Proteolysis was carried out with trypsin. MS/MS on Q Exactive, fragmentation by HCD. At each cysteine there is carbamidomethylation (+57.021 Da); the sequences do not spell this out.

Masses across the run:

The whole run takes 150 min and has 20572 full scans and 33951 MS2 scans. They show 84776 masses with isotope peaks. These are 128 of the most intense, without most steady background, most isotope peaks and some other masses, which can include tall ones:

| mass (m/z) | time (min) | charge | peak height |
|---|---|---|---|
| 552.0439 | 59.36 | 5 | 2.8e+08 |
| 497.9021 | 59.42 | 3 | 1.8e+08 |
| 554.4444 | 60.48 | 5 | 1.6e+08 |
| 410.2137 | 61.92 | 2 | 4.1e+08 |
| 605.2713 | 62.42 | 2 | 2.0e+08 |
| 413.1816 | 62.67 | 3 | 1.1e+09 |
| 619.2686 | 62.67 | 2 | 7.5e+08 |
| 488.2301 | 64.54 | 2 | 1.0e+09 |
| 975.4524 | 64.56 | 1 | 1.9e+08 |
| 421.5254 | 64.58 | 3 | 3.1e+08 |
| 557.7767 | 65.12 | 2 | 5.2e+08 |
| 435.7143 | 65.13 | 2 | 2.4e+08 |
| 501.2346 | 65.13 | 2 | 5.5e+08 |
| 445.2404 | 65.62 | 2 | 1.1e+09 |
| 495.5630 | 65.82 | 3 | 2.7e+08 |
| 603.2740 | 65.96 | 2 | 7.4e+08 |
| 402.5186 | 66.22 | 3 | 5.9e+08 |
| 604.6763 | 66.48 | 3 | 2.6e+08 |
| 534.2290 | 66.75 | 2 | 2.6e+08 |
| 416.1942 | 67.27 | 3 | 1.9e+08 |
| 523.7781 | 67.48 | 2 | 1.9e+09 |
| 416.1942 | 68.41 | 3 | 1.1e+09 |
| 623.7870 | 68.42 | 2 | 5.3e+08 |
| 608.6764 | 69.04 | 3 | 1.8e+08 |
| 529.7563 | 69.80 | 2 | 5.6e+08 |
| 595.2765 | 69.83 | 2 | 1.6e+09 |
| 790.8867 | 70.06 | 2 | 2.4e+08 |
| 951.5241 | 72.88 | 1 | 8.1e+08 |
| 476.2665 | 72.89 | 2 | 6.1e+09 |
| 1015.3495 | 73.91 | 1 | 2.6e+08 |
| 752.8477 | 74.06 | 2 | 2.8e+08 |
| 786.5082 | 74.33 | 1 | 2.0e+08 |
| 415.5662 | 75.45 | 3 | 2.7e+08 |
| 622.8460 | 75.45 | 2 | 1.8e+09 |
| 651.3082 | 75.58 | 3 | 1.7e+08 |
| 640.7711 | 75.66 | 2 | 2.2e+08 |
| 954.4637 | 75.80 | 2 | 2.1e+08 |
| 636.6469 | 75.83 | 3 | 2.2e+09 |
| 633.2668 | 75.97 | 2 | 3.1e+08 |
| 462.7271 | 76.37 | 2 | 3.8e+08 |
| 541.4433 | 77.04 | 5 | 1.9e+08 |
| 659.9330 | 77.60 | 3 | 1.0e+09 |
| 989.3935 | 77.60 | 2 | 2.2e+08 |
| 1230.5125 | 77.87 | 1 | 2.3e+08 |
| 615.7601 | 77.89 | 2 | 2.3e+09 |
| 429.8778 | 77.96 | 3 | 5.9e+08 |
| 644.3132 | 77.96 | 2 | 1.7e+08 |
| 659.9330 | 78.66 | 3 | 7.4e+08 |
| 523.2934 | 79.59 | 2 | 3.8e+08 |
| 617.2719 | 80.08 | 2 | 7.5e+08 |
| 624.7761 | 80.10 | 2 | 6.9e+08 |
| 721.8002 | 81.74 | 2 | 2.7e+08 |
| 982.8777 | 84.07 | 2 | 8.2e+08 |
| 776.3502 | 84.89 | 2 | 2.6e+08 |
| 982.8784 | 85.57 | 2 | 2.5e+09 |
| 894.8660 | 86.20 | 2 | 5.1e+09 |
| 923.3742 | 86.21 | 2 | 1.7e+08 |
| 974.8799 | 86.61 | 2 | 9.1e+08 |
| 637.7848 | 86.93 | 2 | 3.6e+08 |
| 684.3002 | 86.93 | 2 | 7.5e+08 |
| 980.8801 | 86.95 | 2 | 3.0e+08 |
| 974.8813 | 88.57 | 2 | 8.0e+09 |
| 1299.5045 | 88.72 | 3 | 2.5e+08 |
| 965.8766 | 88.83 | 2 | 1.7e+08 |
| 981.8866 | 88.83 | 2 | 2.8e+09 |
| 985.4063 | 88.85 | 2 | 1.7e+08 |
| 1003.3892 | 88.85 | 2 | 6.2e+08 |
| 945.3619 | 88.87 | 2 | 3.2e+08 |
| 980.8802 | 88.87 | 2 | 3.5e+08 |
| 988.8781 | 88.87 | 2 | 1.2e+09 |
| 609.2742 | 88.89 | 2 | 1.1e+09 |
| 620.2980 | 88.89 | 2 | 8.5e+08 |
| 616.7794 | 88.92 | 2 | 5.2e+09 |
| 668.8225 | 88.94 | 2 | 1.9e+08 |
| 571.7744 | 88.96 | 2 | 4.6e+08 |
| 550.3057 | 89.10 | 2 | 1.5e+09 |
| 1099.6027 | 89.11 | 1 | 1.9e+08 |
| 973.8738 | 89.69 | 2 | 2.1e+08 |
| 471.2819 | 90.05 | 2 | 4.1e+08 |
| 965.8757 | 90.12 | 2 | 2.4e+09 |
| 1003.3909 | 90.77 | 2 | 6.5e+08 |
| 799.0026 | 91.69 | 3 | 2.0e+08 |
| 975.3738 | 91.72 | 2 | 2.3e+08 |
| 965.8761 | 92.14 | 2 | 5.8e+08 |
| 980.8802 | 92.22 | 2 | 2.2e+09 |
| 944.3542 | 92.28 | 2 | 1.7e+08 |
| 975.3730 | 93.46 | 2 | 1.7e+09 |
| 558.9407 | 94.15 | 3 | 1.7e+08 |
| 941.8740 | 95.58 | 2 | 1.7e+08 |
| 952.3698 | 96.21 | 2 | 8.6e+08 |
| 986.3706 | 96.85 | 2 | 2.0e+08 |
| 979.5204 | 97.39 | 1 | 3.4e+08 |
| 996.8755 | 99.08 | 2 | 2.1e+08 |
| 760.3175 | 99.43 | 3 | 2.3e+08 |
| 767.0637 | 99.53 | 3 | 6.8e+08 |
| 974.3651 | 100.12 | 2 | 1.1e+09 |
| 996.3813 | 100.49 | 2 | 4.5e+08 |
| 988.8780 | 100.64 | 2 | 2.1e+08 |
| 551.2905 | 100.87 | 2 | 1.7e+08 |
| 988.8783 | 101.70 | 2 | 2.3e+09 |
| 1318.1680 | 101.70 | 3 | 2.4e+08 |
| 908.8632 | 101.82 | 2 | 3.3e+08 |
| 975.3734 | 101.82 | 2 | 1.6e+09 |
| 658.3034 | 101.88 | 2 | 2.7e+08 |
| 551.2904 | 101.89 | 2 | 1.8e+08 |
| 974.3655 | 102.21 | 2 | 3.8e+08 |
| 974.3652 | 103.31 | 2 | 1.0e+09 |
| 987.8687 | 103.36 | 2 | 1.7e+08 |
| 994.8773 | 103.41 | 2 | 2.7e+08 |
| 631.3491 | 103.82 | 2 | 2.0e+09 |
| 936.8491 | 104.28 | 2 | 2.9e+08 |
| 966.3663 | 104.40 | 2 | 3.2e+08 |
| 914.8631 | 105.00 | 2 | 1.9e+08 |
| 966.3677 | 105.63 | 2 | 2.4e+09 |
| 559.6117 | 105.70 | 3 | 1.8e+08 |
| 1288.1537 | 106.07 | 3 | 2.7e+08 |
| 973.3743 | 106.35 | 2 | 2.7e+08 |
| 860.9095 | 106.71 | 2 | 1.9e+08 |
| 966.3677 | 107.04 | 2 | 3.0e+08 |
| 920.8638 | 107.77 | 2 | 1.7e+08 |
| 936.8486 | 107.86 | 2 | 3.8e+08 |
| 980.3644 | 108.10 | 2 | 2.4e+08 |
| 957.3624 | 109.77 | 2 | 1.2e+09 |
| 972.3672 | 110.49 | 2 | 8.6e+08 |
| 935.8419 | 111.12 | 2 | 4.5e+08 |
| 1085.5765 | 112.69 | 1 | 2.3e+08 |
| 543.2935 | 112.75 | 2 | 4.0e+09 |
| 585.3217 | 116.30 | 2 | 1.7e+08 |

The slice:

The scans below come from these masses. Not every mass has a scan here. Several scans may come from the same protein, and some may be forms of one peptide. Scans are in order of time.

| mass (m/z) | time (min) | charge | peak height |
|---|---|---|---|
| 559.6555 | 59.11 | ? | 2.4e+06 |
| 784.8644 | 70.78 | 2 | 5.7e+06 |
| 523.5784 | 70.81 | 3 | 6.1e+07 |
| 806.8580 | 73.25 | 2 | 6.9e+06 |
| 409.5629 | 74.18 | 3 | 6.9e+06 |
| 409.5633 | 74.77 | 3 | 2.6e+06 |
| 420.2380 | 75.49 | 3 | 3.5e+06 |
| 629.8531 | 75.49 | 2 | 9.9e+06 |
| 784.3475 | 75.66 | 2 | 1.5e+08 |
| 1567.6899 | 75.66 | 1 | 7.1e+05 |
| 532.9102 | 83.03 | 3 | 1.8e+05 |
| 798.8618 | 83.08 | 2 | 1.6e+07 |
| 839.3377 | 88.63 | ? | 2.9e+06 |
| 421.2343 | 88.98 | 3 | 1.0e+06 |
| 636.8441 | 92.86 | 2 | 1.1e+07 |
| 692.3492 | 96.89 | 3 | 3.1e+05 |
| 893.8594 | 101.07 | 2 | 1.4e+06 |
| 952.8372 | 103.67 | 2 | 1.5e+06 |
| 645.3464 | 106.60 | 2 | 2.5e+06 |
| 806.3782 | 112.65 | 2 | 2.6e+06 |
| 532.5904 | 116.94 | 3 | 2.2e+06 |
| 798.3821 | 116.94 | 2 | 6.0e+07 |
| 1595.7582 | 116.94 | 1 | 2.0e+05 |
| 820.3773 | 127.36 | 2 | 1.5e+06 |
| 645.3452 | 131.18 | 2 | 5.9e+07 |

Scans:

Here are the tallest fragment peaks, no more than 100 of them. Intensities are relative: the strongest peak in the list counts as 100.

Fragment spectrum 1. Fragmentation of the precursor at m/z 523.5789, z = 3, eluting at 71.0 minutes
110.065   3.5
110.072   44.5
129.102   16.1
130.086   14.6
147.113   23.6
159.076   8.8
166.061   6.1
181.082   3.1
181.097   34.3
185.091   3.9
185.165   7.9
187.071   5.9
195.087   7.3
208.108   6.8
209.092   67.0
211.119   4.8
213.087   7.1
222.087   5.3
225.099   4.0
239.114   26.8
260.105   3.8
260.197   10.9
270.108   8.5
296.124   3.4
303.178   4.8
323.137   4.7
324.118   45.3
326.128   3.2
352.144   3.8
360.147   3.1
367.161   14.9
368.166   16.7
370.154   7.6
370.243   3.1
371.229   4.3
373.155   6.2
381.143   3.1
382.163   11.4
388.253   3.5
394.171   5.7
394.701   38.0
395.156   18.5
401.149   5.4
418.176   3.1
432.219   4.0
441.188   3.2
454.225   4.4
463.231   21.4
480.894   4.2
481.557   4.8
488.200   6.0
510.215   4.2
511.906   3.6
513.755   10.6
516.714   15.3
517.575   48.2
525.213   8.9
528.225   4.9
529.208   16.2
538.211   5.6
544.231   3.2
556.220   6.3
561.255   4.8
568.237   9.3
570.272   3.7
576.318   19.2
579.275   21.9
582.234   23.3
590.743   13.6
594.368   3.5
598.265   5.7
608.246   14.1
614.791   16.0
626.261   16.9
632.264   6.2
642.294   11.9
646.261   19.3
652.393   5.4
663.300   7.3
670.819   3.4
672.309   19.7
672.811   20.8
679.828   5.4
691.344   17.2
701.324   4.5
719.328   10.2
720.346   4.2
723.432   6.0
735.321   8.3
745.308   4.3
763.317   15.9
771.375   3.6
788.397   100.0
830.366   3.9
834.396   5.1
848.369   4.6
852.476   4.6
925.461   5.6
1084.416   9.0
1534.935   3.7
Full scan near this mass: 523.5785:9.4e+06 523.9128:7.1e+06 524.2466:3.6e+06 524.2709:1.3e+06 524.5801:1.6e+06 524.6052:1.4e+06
Sequence: QPDAMTHPDGMQIK
Certainty: almost certain, 99%
Marked peaks: 110.072 immonium H; 129.102 y1-H2O; 130.086 y1-NH3; 147.113 y1; 159.076 int(DA-CO); 185.091 int(PD-CO); 187.071 int(DA); 208.108 b2-H2O; 209.092 b2-NH3; 211.119 int(TH-CO); 213.087 int(PD); 239.114 int(TH); 260.105 int(MQ); 260.197 y2; 270.108 int(PDG); 323.137 b3-H2O; 324.118 b3-NH3; 352.144 int(MTH-H2O); 370.154 int(MTH); 370.243 y3-H2O; 371.229 y3-NH3; 382.163 b7-H2O^2; 388.253 y3; 394.171 b4-H2O; 394.701 y7^2; 395.156 b4-NH3; 401.149 int(PDGM); 441.188 int(AMTH); 454.225 y8-H2O^2; 463.231 y8^2; 480.894 y13^3; 488.200 b9-H2O^2; 513.755 y9^2; 516.714 b10-H2O^2; 517.575 precursor-H2O^3; 525.213 b5-H2O; 529.208 int(PDGMQ); 570.272 y10-H2O^2; 576.318 y5; 579.275 y10^2; 582.234 b11-H2O^2; 614.791 y11^2; 626.261 b6-H2O; 642.294 int(PDGMQI); 646.261 b12-H2O^2; 663.300 y12-H2O^2; 672.309 y12^2; 672.811 y12^2 13C; 691.344 y6; 763.317 b7-H2O; 771.375 y7-NH3; 788.397 y7; 925.461 y8

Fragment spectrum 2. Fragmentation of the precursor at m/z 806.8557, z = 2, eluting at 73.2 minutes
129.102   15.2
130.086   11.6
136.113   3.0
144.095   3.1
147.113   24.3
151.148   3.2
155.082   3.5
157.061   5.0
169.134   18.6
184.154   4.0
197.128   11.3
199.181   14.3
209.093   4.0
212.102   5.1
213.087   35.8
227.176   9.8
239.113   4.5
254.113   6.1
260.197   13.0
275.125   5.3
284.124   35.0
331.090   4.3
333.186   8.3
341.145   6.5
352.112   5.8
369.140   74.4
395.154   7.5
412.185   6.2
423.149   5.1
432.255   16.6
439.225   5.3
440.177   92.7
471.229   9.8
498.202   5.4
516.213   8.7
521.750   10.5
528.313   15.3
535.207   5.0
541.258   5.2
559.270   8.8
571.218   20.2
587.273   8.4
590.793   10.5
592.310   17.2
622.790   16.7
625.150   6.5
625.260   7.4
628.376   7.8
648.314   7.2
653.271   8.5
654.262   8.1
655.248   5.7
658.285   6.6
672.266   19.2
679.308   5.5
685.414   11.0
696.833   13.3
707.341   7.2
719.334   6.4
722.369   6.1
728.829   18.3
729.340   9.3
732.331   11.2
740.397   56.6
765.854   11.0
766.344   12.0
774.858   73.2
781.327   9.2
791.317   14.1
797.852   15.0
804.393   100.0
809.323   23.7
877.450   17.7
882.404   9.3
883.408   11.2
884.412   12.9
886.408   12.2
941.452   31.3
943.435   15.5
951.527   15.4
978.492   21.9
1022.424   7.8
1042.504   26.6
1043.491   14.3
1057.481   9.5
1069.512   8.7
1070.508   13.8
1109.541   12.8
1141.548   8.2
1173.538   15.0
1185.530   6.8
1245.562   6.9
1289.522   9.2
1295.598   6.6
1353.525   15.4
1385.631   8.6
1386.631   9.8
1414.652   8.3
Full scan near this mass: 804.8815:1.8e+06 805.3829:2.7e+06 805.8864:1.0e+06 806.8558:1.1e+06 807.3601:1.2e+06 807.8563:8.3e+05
Sequence: [Formyl]-QPDAMTHPDGM[Oxidation]QIK
Certainty: highly likely, 90%
Marked peaks: 129.102 y1-H2O; 130.086 y1-NH3; 147.113 y1; 157.061 b1; 213.087 int(PD); 239.113 int(TH); 254.113 b2; 260.197 y2; 284.124 int(PDA); 341.145 a3; 352.112 b3-NH3; 369.140 b3; 412.185 a4; 423.149 b4-NH3; 440.177 b4; 471.229 y8^2; 516.213 int(PDAMT); 521.750 y9^2; 528.313 y5-CH4SO; 571.218 b5; 587.273 y10^2; 590.793 y11-CH4SO^2; 592.310 y5; 622.790 y11^2; 653.271 int(PDAMTH); 658.285 int(PDGM[Oxidation]QI); 672.266 b6; 696.833 y13-CH4SO^2; 707.341 y6; 728.829 y13^2; 740.397 y7-CH4SO; 774.858 precursor-CH4SO^2; 781.327 a7; 791.317 b7-H2O; 797.852 precursor-H2O^2; 804.393 y7; 809.323 b7; 877.450 y8-CH4SO; 941.452 y8; 1042.504 y9; 1109.541 y10-CH4SO; 1173.538 y10; 1289.522 b12-CH4SO; 1295.598 y12-CH4SO; 1353.525 b12

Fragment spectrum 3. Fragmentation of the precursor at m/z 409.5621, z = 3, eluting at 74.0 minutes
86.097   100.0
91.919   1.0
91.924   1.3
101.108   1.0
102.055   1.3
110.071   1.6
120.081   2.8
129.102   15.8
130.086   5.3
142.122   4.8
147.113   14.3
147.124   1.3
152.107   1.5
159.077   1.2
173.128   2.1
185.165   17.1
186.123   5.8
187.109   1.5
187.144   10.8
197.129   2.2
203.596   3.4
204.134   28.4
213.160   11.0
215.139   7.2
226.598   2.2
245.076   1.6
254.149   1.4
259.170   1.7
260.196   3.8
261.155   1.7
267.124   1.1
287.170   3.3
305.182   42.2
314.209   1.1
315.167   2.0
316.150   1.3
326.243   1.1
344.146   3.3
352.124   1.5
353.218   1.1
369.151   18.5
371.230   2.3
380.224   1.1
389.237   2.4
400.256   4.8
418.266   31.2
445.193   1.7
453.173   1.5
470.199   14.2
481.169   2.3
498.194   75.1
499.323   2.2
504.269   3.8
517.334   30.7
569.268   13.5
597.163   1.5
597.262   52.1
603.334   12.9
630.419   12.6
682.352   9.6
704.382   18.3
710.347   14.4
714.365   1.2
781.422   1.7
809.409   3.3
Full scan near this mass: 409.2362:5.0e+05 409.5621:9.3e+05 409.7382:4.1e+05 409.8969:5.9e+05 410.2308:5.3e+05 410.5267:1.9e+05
Sequence: RD[Dehydrated]DEVIVLTGK
Certainty: about even, 45%
Other candidates: RDD[Dehydrated]EVIVLTGK - about even, 45%
Too few site-determining ions to place the modification firmly.
Marked peaks (first sequence): 86.097 immonium L/I; 101.108 immonium K; 102.055 immonium E; 129.102 y1-H2O; 130.086 y1-NH3; 147.113 y1; 159.077 int(TG); 185.165 int(VI-CO); 186.123 y2-H2O; 187.109 y2-NH3; 187.144 int(LT-CO); 197.129 int(LT-H2O); 204.134 y2; 213.160 int(VI); 215.139 int(LT); 245.076 int(DE); 259.170 y5^2; 287.170 y3-H2O; 305.182 y3; 314.209 int(VLT); 326.243 int(IVL); 344.146 int(DEV); 352.124 b3-NH3; 369.151 b3; 371.230 int(VLTG); 400.256 y4-H2O; 418.266 y4; 470.199 a4; 481.169 b4-NH3; 498.194 b4; 499.323 y5-H2O; 517.334 y5; 569.268 a5; 597.262 b5; 630.419 y6; 682.352 a6; 710.347 b6; 781.422 a7; 809.409 b7

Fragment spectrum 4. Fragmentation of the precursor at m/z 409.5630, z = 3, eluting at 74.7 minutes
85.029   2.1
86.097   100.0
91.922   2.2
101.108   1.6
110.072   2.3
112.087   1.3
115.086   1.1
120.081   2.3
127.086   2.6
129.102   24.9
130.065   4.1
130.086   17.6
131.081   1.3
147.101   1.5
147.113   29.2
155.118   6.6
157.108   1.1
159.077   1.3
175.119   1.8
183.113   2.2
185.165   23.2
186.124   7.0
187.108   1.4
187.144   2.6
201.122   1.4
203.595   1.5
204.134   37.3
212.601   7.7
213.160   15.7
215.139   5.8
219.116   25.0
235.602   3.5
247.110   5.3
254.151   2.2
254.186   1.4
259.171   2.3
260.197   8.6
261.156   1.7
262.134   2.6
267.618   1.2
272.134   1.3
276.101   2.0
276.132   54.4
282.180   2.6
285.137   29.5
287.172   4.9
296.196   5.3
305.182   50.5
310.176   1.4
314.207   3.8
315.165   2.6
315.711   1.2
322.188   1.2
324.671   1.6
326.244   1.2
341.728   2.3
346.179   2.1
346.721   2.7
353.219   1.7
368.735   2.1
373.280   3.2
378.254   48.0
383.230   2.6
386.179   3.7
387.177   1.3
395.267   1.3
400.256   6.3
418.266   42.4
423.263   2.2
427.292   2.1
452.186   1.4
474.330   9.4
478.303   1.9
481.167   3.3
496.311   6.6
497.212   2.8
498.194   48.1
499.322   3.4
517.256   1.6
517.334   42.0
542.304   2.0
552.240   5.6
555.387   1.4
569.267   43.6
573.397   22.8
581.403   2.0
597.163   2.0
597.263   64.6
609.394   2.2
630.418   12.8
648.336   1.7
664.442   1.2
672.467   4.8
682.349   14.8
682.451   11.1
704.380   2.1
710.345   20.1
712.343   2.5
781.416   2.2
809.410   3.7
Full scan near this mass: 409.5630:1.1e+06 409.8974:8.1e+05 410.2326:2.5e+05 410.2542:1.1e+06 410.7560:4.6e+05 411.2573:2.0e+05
Sequence: RDD[Dehydrated]EVIVLTGK
Certainty: about even, 60%
Other candidates: RDDE[Dehydrated]VIVLTGK - less likely, 20%; RD[Dehydrated]DEVIVLTGK - less likely, 5%
Too few site-determining ions to place the modification firmly.
Marked peaks (first sequence): 86.097 immonium L/I; 101.108 immonium K; 112.087 immonium R-NH3; 129.102 y1-H2O; 130.086 y1-NH3; 131.081 int(TG-CO); 147.113 y1; 159.077 int(TG); 185.165 int(VI-CO); 186.124 y2-H2O; 187.108 y2-NH3; 187.144 int(LT-CO); 201.122 y4-NH3^2; 204.134 y2; 213.160 int(VI); 215.139 int(LT); 259.171 y5^2; 272.134 b2; 287.172 y3-H2O; 296.196 int(VLT-H2O); 305.182 y3; 314.207 int(VLT); 315.711 y6^2; 326.244 int(IVL); 400.256 y4-H2O; 418.266 y4; 427.292 int(IVLT); 481.167 b4-NH3; 498.194 b4; 499.322 y5-H2O; 517.334 y5; 569.267 a5; 597.263 b5; 630.418 y6; 682.349 a6; 710.345 b6; 781.416 a7; 809.410 b7

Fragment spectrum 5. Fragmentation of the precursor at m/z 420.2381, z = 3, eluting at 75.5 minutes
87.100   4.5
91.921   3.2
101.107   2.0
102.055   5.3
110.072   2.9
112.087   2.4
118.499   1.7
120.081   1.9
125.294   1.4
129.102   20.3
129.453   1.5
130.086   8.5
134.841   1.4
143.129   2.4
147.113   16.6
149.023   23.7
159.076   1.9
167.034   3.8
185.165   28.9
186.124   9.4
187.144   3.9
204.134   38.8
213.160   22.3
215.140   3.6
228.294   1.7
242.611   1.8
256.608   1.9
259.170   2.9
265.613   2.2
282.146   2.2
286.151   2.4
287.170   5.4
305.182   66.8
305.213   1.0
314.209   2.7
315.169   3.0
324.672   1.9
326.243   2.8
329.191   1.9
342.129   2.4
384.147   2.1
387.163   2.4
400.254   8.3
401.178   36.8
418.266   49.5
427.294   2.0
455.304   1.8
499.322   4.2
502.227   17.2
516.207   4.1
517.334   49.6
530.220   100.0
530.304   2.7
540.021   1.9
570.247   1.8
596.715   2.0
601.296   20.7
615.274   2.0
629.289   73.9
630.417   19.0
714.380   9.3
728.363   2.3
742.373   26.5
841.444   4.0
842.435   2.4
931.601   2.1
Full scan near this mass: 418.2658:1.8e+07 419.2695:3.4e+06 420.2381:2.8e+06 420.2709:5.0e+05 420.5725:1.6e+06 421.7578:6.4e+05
Sequence: RD[Methyl]DEVIVLTGK
Certainty: about even, 45%
Other candidates: R[Methyl]DDEVIVLTGK - about even, 40%; other - less likely, 15%
Too few site-determining ions to place the modification firmly.
Marked peaks (first sequence): 101.107 immonium K; 102.055 immonium E; 112.087 immonium R-NH3; 129.102 y1-H2O; 130.086 y1-NH3; 147.113 y1; 159.076 int(TG); 185.165 int(VI-CO); 186.124 y2-H2O; 187.144 int(LT-CO); 204.134 y2; 213.160 int(VI); 215.140 int(LT); 256.608 b4-H2O^2; 259.170 y5^2; 265.613 b4^2; 286.151 b2; 287.170 y3-H2O; 305.182 y3; 314.209 int(VLT); 326.243 int(IVL); 384.147 b3-NH3; 400.254 y4-H2O; 401.178 b3; 418.266 y4; 427.294 int(IVLT); 499.322 y5-H2O; 502.227 a4; 517.334 y5; 530.220 b4; 601.296 a5; 629.289 b5; 630.417 y6; 714.380 a6; 742.373 b6; 841.444 b7

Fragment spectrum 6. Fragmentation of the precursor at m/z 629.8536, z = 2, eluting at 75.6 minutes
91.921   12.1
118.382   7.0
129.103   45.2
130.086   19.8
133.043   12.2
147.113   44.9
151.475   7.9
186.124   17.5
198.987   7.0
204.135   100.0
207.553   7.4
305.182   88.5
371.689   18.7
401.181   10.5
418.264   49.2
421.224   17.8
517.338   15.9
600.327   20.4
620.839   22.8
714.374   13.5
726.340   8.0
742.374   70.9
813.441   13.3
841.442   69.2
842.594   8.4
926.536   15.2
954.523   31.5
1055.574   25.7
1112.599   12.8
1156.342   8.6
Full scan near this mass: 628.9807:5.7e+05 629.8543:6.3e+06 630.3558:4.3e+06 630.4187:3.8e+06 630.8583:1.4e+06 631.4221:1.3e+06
Sequence: RD[Methyl]DEVIVLTGK
Certainty: less likely, 30%
Other candidates: RDD[Methyl]EVIVLTGK - less likely, 30%; R[Methyl]DDEVIVLTGK - less likely, 25%; other - less likely, 15%
Too few site-determining ions to place the modification firmly.
Marked peaks (first sequence): 129.103 y1-H2O; 130.086 y1-NH3; 147.113 y1; 186.124 y2-H2O; 204.135 y2; 305.182 y3; 371.689 b6^2; 401.181 b3; 418.264 y4; 421.224 b7^2; 517.338 y5; 714.374 a6; 742.374 b6; 813.441 a7; 841.442 b7; 926.536 a8; 954.523 b8; 1055.574 b9; 1112.599 b10

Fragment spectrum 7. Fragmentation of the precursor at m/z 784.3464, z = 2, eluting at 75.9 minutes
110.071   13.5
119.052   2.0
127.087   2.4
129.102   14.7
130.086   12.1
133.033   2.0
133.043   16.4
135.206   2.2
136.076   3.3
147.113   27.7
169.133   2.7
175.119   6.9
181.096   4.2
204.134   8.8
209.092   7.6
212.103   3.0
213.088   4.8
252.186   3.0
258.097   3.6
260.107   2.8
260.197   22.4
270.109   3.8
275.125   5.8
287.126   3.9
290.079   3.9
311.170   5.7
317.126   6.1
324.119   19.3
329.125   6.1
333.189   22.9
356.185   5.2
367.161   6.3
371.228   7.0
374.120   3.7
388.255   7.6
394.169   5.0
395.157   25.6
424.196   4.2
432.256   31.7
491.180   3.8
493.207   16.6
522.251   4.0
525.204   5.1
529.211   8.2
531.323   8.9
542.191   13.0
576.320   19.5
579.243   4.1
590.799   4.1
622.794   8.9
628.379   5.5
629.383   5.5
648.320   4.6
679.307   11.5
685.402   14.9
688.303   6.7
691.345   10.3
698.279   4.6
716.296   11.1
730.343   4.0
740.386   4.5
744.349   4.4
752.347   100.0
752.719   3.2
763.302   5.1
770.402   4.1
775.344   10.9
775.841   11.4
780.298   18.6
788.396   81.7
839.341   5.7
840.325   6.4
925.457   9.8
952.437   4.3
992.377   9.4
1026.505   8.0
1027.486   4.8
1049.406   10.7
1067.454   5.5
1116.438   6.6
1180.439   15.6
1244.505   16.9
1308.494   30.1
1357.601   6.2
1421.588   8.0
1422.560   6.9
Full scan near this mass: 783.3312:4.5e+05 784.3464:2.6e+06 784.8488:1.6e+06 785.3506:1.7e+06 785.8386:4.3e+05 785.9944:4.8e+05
Relative to scan 1, this peptide measures about 1.04 Da lighter. Shared peaks include scan 1's y1, y2, y3, y5, y6, y7 and y8.
Sequence: [Gln->pyro-Glu]-QPDAM[Oxidation]THPDGMQIK
Certainty: almost certain, 99%
Marked peaks: 110.071 immonium H; 129.102 y1-H2O; 130.086 y1-NH3; 147.113 y1; 181.096 a2; 209.092 b2; 213.088 int(PD); 260.107 int(MQ); 260.197 y2; 270.109 int(PDG); 317.126 int(GMQ); 324.119 b3; 367.161 a4; 371.228 y3-NH3; 388.255 y3; 395.157 b4; 525.204 b10^2; 529.211 int(PDGMQ); 542.191 b5; 576.320 y5; 579.243 b6-CH4SO; 622.794 y11^2; 691.345 y6; 716.296 b7-CH4SO; 752.347 precursor-CH4SO^2; 775.344 precursor-H2O^2; 775.841 precursor-NH3^2; 780.298 b7; 788.396 y7; 925.457 y8; 992.377 b9; 1026.505 y9; 1049.406 b10; 1116.438 b11-CH4SO; 1180.439 b11; 1244.505 b12-CH4SO; 1308.494 b12; 1421.588 b13

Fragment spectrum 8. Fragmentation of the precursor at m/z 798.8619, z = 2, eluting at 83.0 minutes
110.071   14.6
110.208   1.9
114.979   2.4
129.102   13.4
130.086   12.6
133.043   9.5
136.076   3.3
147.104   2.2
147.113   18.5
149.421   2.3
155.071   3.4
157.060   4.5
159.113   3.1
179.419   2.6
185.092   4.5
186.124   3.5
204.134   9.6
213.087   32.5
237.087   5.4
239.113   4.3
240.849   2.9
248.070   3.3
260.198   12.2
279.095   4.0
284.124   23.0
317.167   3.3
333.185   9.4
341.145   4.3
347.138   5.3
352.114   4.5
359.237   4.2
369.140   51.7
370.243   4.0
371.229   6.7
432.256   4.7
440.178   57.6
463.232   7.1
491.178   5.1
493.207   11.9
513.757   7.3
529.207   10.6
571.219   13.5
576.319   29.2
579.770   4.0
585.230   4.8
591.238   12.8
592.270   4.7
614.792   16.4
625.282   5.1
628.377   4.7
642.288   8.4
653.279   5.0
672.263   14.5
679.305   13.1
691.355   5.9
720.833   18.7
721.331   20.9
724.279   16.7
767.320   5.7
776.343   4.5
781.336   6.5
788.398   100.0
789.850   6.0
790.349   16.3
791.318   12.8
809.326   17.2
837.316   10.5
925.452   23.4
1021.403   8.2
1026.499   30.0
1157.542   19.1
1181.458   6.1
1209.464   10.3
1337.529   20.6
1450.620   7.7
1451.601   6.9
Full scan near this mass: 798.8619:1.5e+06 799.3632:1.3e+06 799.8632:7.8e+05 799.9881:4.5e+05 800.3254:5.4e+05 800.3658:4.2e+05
Against scan 2, the neutral mass is about 15.99 Da lighter. The peaks in common include that scan's b1, b3, b4, b5, b6, b7, y1 and y2. Moved by the same mass: that scan's b12 to 1337.529, y5 to 576.319, y6 to 691.355, y7 to 788.398, y8 to 925.452.
Sequence: [Formyl]-QPDAMTHPDGMQIK
Certainty: highly likely, 90%
Marked peaks: 110.071 immonium H; 129.102 y1-H2O; 130.086 y1-NH3; 147.113 y1; 157.060 b1; 185.092 int(PD-CO); 213.087 int(PD); 237.087 b2-NH3; 239.113 int(TH); 260.198 y2; 284.124 int(PDA); 341.145 a3; 352.114 b3-NH3; 369.140 b3; 370.243 y3-H2O; 371.229 y3-NH3; 440.178 b4; 463.232 y8^2; 513.757 y9^2; 529.207 int(PDGMQ); 571.219 b5; 576.319 y5; 614.792 y11^2; 642.288 int(PDGMQI); 672.263 b6; 691.355 y6; 720.833 y13^2; 721.331 y13^2 13C; 781.336 a7; 788.398 y7; 789.850 precursor-H2O^2; 790.349 precursor-NH3^2; 791.318 b7-H2O; 809.326 b7; 925.452 y8; 1021.403 b9; 1026.499 y9; 1157.542 y10; 1209.464 b11; 1337.529 b12; 1450.620 b13

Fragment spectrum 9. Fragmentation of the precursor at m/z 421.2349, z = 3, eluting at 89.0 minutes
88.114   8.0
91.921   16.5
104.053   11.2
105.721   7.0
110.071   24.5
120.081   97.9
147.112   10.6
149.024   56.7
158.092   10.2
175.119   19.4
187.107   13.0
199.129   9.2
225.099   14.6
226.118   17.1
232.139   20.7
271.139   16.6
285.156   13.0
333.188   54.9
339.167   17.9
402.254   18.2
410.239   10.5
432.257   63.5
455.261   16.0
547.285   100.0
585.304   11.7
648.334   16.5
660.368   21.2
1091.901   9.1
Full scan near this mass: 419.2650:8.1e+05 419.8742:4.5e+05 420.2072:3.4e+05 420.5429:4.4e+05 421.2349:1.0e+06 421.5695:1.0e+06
Sequence: VGNLAFLDVTGR
Certainty: almost certain, 99%
Marked peaks: 120.081 immonium F; 158.092 y1-NH3; 175.119 y1; 232.139 y2; 271.139 b3; 285.156 int(GNL); 333.188 y3; 432.257 y4; 455.261 b5; 547.285 y5; 585.304 b6-NH3; 660.368 y6

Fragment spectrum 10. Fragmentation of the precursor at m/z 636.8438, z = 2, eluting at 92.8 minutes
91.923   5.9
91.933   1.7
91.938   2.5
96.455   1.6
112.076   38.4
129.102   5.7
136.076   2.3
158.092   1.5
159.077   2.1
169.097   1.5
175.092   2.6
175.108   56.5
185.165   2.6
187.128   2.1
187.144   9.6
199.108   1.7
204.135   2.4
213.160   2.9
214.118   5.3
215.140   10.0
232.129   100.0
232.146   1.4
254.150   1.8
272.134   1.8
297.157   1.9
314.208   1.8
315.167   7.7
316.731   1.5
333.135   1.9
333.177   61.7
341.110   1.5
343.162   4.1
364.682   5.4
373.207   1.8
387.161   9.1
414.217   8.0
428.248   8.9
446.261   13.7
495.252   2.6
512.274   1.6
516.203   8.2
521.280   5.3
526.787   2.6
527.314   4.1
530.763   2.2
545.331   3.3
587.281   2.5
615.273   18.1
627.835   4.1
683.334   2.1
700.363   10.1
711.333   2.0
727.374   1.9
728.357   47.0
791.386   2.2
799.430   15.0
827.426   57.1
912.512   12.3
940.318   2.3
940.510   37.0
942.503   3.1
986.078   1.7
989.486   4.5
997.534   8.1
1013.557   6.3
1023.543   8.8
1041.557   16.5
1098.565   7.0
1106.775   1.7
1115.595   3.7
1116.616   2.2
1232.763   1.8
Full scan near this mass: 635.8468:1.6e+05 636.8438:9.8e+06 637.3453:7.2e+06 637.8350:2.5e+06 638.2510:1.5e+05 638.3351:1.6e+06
Sequence: no confident match

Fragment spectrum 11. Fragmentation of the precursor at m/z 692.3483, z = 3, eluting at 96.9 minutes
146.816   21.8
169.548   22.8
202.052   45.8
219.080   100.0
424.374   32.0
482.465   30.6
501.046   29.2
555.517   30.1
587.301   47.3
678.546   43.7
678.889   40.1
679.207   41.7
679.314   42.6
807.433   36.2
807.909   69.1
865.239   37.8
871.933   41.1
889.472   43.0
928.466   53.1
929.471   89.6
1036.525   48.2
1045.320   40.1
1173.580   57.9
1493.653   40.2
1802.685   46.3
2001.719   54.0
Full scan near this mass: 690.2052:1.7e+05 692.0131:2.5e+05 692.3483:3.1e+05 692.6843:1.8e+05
Sequence: SMIEAGAAAVHFEDQLASVK with an M+1 precursor
Certainty: highly likely, 90%
Marked peaks: 219.080 b2; 587.301 y10^2; 807.433 y16^2; 871.933 y17^2; 889.472 y8; 928.466 y18^2; 1036.525 y9; 1173.580 y10

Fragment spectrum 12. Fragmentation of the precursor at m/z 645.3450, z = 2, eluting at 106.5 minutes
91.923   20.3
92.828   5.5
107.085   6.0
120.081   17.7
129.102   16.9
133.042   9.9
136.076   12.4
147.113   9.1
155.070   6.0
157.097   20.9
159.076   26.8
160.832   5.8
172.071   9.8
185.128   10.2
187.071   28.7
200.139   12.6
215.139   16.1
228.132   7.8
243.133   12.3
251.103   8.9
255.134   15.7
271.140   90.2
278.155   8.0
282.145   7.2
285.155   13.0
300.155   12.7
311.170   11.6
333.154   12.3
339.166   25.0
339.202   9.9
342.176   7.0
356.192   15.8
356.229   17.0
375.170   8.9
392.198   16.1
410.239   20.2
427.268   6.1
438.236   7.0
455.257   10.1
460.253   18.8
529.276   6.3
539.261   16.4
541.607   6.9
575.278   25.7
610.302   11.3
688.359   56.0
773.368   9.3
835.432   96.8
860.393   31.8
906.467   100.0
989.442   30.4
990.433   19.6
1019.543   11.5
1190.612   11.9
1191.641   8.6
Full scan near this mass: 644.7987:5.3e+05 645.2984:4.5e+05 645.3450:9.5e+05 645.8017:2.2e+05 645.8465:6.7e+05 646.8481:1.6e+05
Compared with scan 9, the neutral mass is about 27.99 Da heavier. Recurring here: scan 9's b3 and b5. Moved by the same mass: that scan's y4 to 460.253, y5 to 575.278, y6 to 688.359.
Sequence: VGNLAFLDVT[Formyl]GR
Certainty: highly likely, 85%
Other candidates: other - less likely, 15%
Marked peaks: 120.081 immonium F; 129.102 a2; 157.097 b2; 159.076 int(T[Formyl]G-CO); 172.071 int(GN); 185.128 int(LA); 187.071 int(T[Formyl]G); 200.139 int(NL-CO); 228.132 int(NL); 271.140 b3; 285.155 int(GNL); 356.192 int(GNLA); 427.268 a5; 438.236 b5-NH3; 455.257 b5; 460.253 y4; 575.278 y5; 688.359 y6; 835.432 y7; 906.467 y8; 1019.543 y9; 1190.612 y11

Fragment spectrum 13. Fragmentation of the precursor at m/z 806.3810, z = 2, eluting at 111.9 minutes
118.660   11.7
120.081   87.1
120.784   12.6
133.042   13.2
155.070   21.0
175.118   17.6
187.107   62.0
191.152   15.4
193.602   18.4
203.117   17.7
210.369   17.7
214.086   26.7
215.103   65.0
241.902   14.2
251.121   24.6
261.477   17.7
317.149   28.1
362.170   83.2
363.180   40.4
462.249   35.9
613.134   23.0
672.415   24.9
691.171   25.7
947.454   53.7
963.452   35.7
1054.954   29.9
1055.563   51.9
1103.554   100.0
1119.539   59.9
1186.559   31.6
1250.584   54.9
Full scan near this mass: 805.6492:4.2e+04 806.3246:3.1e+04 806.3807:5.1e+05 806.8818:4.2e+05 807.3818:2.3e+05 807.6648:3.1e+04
Sequence: DVFM[Oxidation]GVDELQVGMR
Certainty: almost certain, 99%
Marked peaks: 120.081 immonium F; 175.118 y1; 187.107 a2; 215.103 b2; 362.170 b3; 363.180 y3; 462.249 y4; 947.454 y8; 1103.554 y10; 1250.584 y11

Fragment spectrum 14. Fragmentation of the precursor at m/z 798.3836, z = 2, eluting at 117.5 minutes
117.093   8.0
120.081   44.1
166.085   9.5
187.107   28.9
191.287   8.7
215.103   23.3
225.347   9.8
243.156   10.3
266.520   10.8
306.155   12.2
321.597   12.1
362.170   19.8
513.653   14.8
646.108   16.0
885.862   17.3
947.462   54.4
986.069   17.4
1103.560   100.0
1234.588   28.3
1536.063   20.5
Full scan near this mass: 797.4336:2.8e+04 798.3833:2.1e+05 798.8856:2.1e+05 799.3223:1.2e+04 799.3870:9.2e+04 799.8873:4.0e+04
Against scan 13, the neutral mass is about 15.99 Da lighter. Shared peaks include that scan's b2, b3, y8 and y10. Shifted by that mass: that scan's y11 to 1234.588.
Sequence: DVFMGVDELQVGMR
Certainty: highly likely, 90%
Marked peaks: 120.081 immonium F; 187.107 a2; 215.103 b2; 306.155 y2; 362.170 b3; 947.462 y8; 1103.560 y10; 1234.588 y11

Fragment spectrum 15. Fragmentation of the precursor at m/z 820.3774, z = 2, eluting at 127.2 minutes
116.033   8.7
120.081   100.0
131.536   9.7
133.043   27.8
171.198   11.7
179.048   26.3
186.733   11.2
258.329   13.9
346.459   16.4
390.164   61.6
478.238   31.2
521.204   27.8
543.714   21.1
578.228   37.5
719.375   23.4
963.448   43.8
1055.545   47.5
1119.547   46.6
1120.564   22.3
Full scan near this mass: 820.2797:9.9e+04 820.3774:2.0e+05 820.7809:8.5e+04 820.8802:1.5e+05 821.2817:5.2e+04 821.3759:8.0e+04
Sequence: [Formyl]-DVFMGVDELQVGM[Oxidation]R
Certainty: about even, 40%
Other candidates: other - about even, 60%
Marked peaks: 116.033 a1; 120.081 immonium F; 390.164 b3; 478.238 y4; 521.204 b4; 578.228 b5; 719.375 y6; 963.448 y8; 1055.545 y10-CH4SO; 1119.547 y10

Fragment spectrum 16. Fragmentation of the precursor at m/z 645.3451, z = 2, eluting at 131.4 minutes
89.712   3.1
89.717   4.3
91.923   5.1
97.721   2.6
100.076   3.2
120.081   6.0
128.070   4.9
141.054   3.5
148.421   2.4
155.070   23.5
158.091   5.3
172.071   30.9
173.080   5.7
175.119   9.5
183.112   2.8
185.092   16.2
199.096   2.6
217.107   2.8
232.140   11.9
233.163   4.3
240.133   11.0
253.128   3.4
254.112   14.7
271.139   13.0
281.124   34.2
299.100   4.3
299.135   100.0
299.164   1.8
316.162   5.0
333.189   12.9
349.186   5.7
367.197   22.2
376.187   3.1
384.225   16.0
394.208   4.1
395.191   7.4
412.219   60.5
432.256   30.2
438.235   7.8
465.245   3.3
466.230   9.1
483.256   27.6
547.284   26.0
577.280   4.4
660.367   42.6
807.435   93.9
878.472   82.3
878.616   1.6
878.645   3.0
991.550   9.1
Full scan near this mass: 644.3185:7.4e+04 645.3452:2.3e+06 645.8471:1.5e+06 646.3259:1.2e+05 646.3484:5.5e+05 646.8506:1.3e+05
Compared with scan 9, this peptide measures about 27.99 Da heavier. The peaks in common include scan 9's y1, y2, y3, y4, y5 and y6. Moved by the same mass: that scan's b3 to 299.135, b5 to 483.256.
Sequence: [Formyl]-VGNLAFLDVTGR
Certainty: more likely than not, 75%
Other candidates: other - less likely, 25%
Marked peaks: 100.076 a1; 120.081 immonium F; 128.070 b1; 158.091 y1-NH3; 172.071 int(GN); 175.119 y1; 185.092 b2; 232.140 y2; 271.139 a3; 281.124 b3-H2O; 299.135 b3; 316.162 y3-NH3; 333.189 y3; 376.187 int(FLD); 384.225 a4; 394.208 b4-H2O; 395.191 b4-NH3; 412.219 b4; 432.256 y4; 465.245 b5-H2O; 466.230 b5-NH3; 483.256 b5; 547.284 y5; 660.367 y6; 807.435 y7; 878.472 y8; 991.550 y9

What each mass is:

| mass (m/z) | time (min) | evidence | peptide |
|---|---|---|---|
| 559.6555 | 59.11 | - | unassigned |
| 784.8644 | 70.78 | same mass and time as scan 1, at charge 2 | QPDAMTHPDGMQIK |
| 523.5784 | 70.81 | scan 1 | QPDAMTHPDGMQIK |
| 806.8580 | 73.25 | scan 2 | [Formyl]-QPDAMTHPDGM[Oxidation]QIK |
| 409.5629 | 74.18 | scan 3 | RD[Dehydrated]DEVIVLTGK (site uncertain) |
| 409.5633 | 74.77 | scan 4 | RDD[Dehydrated]EVIVLTGK (site uncertain) |
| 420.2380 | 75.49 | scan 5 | RD[Methyl]DEVIVLTGK (site uncertain) |
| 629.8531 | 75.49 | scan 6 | RD[Methyl]DEVIVLTGK (site uncertain) |
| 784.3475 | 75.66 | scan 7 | [Gln->pyro-Glu]-QPDAM[Oxidation]THPDGMQIK |
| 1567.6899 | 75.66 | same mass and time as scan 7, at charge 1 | [Gln->pyro-Glu]-QPDAM[Oxidation]THPDGMQIK |
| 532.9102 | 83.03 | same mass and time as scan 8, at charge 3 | [Formyl]-QPDAMTHPDGMQIK |
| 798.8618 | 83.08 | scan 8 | [Formyl]-QPDAMTHPDGMQIK |
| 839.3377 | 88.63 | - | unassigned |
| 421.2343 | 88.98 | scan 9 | VGNLAFLDVTGR |
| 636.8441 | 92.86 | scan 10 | unassigned |
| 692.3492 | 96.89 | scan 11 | SMIEAGAAAVHFEDQLASVK with an M+1 precursor |
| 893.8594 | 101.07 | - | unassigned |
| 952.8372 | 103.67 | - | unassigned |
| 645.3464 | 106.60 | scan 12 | VGNLAFLDVT[Formyl]GR |
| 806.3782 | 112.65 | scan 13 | DVFM[Oxidation]GVDELQVGMR |
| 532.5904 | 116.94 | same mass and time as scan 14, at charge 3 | DVFMGVDELQVGMR |
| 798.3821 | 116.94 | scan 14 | DVFMGVDELQVGMR |
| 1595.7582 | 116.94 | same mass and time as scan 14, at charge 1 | DVFMGVDELQVGMR |
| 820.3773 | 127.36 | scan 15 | [Formyl]-DVFMGVDELQVGM[Oxidation]R (only a guess) |
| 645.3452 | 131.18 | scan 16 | [Formyl]-VGNLAFLDVTGR (uncertain) |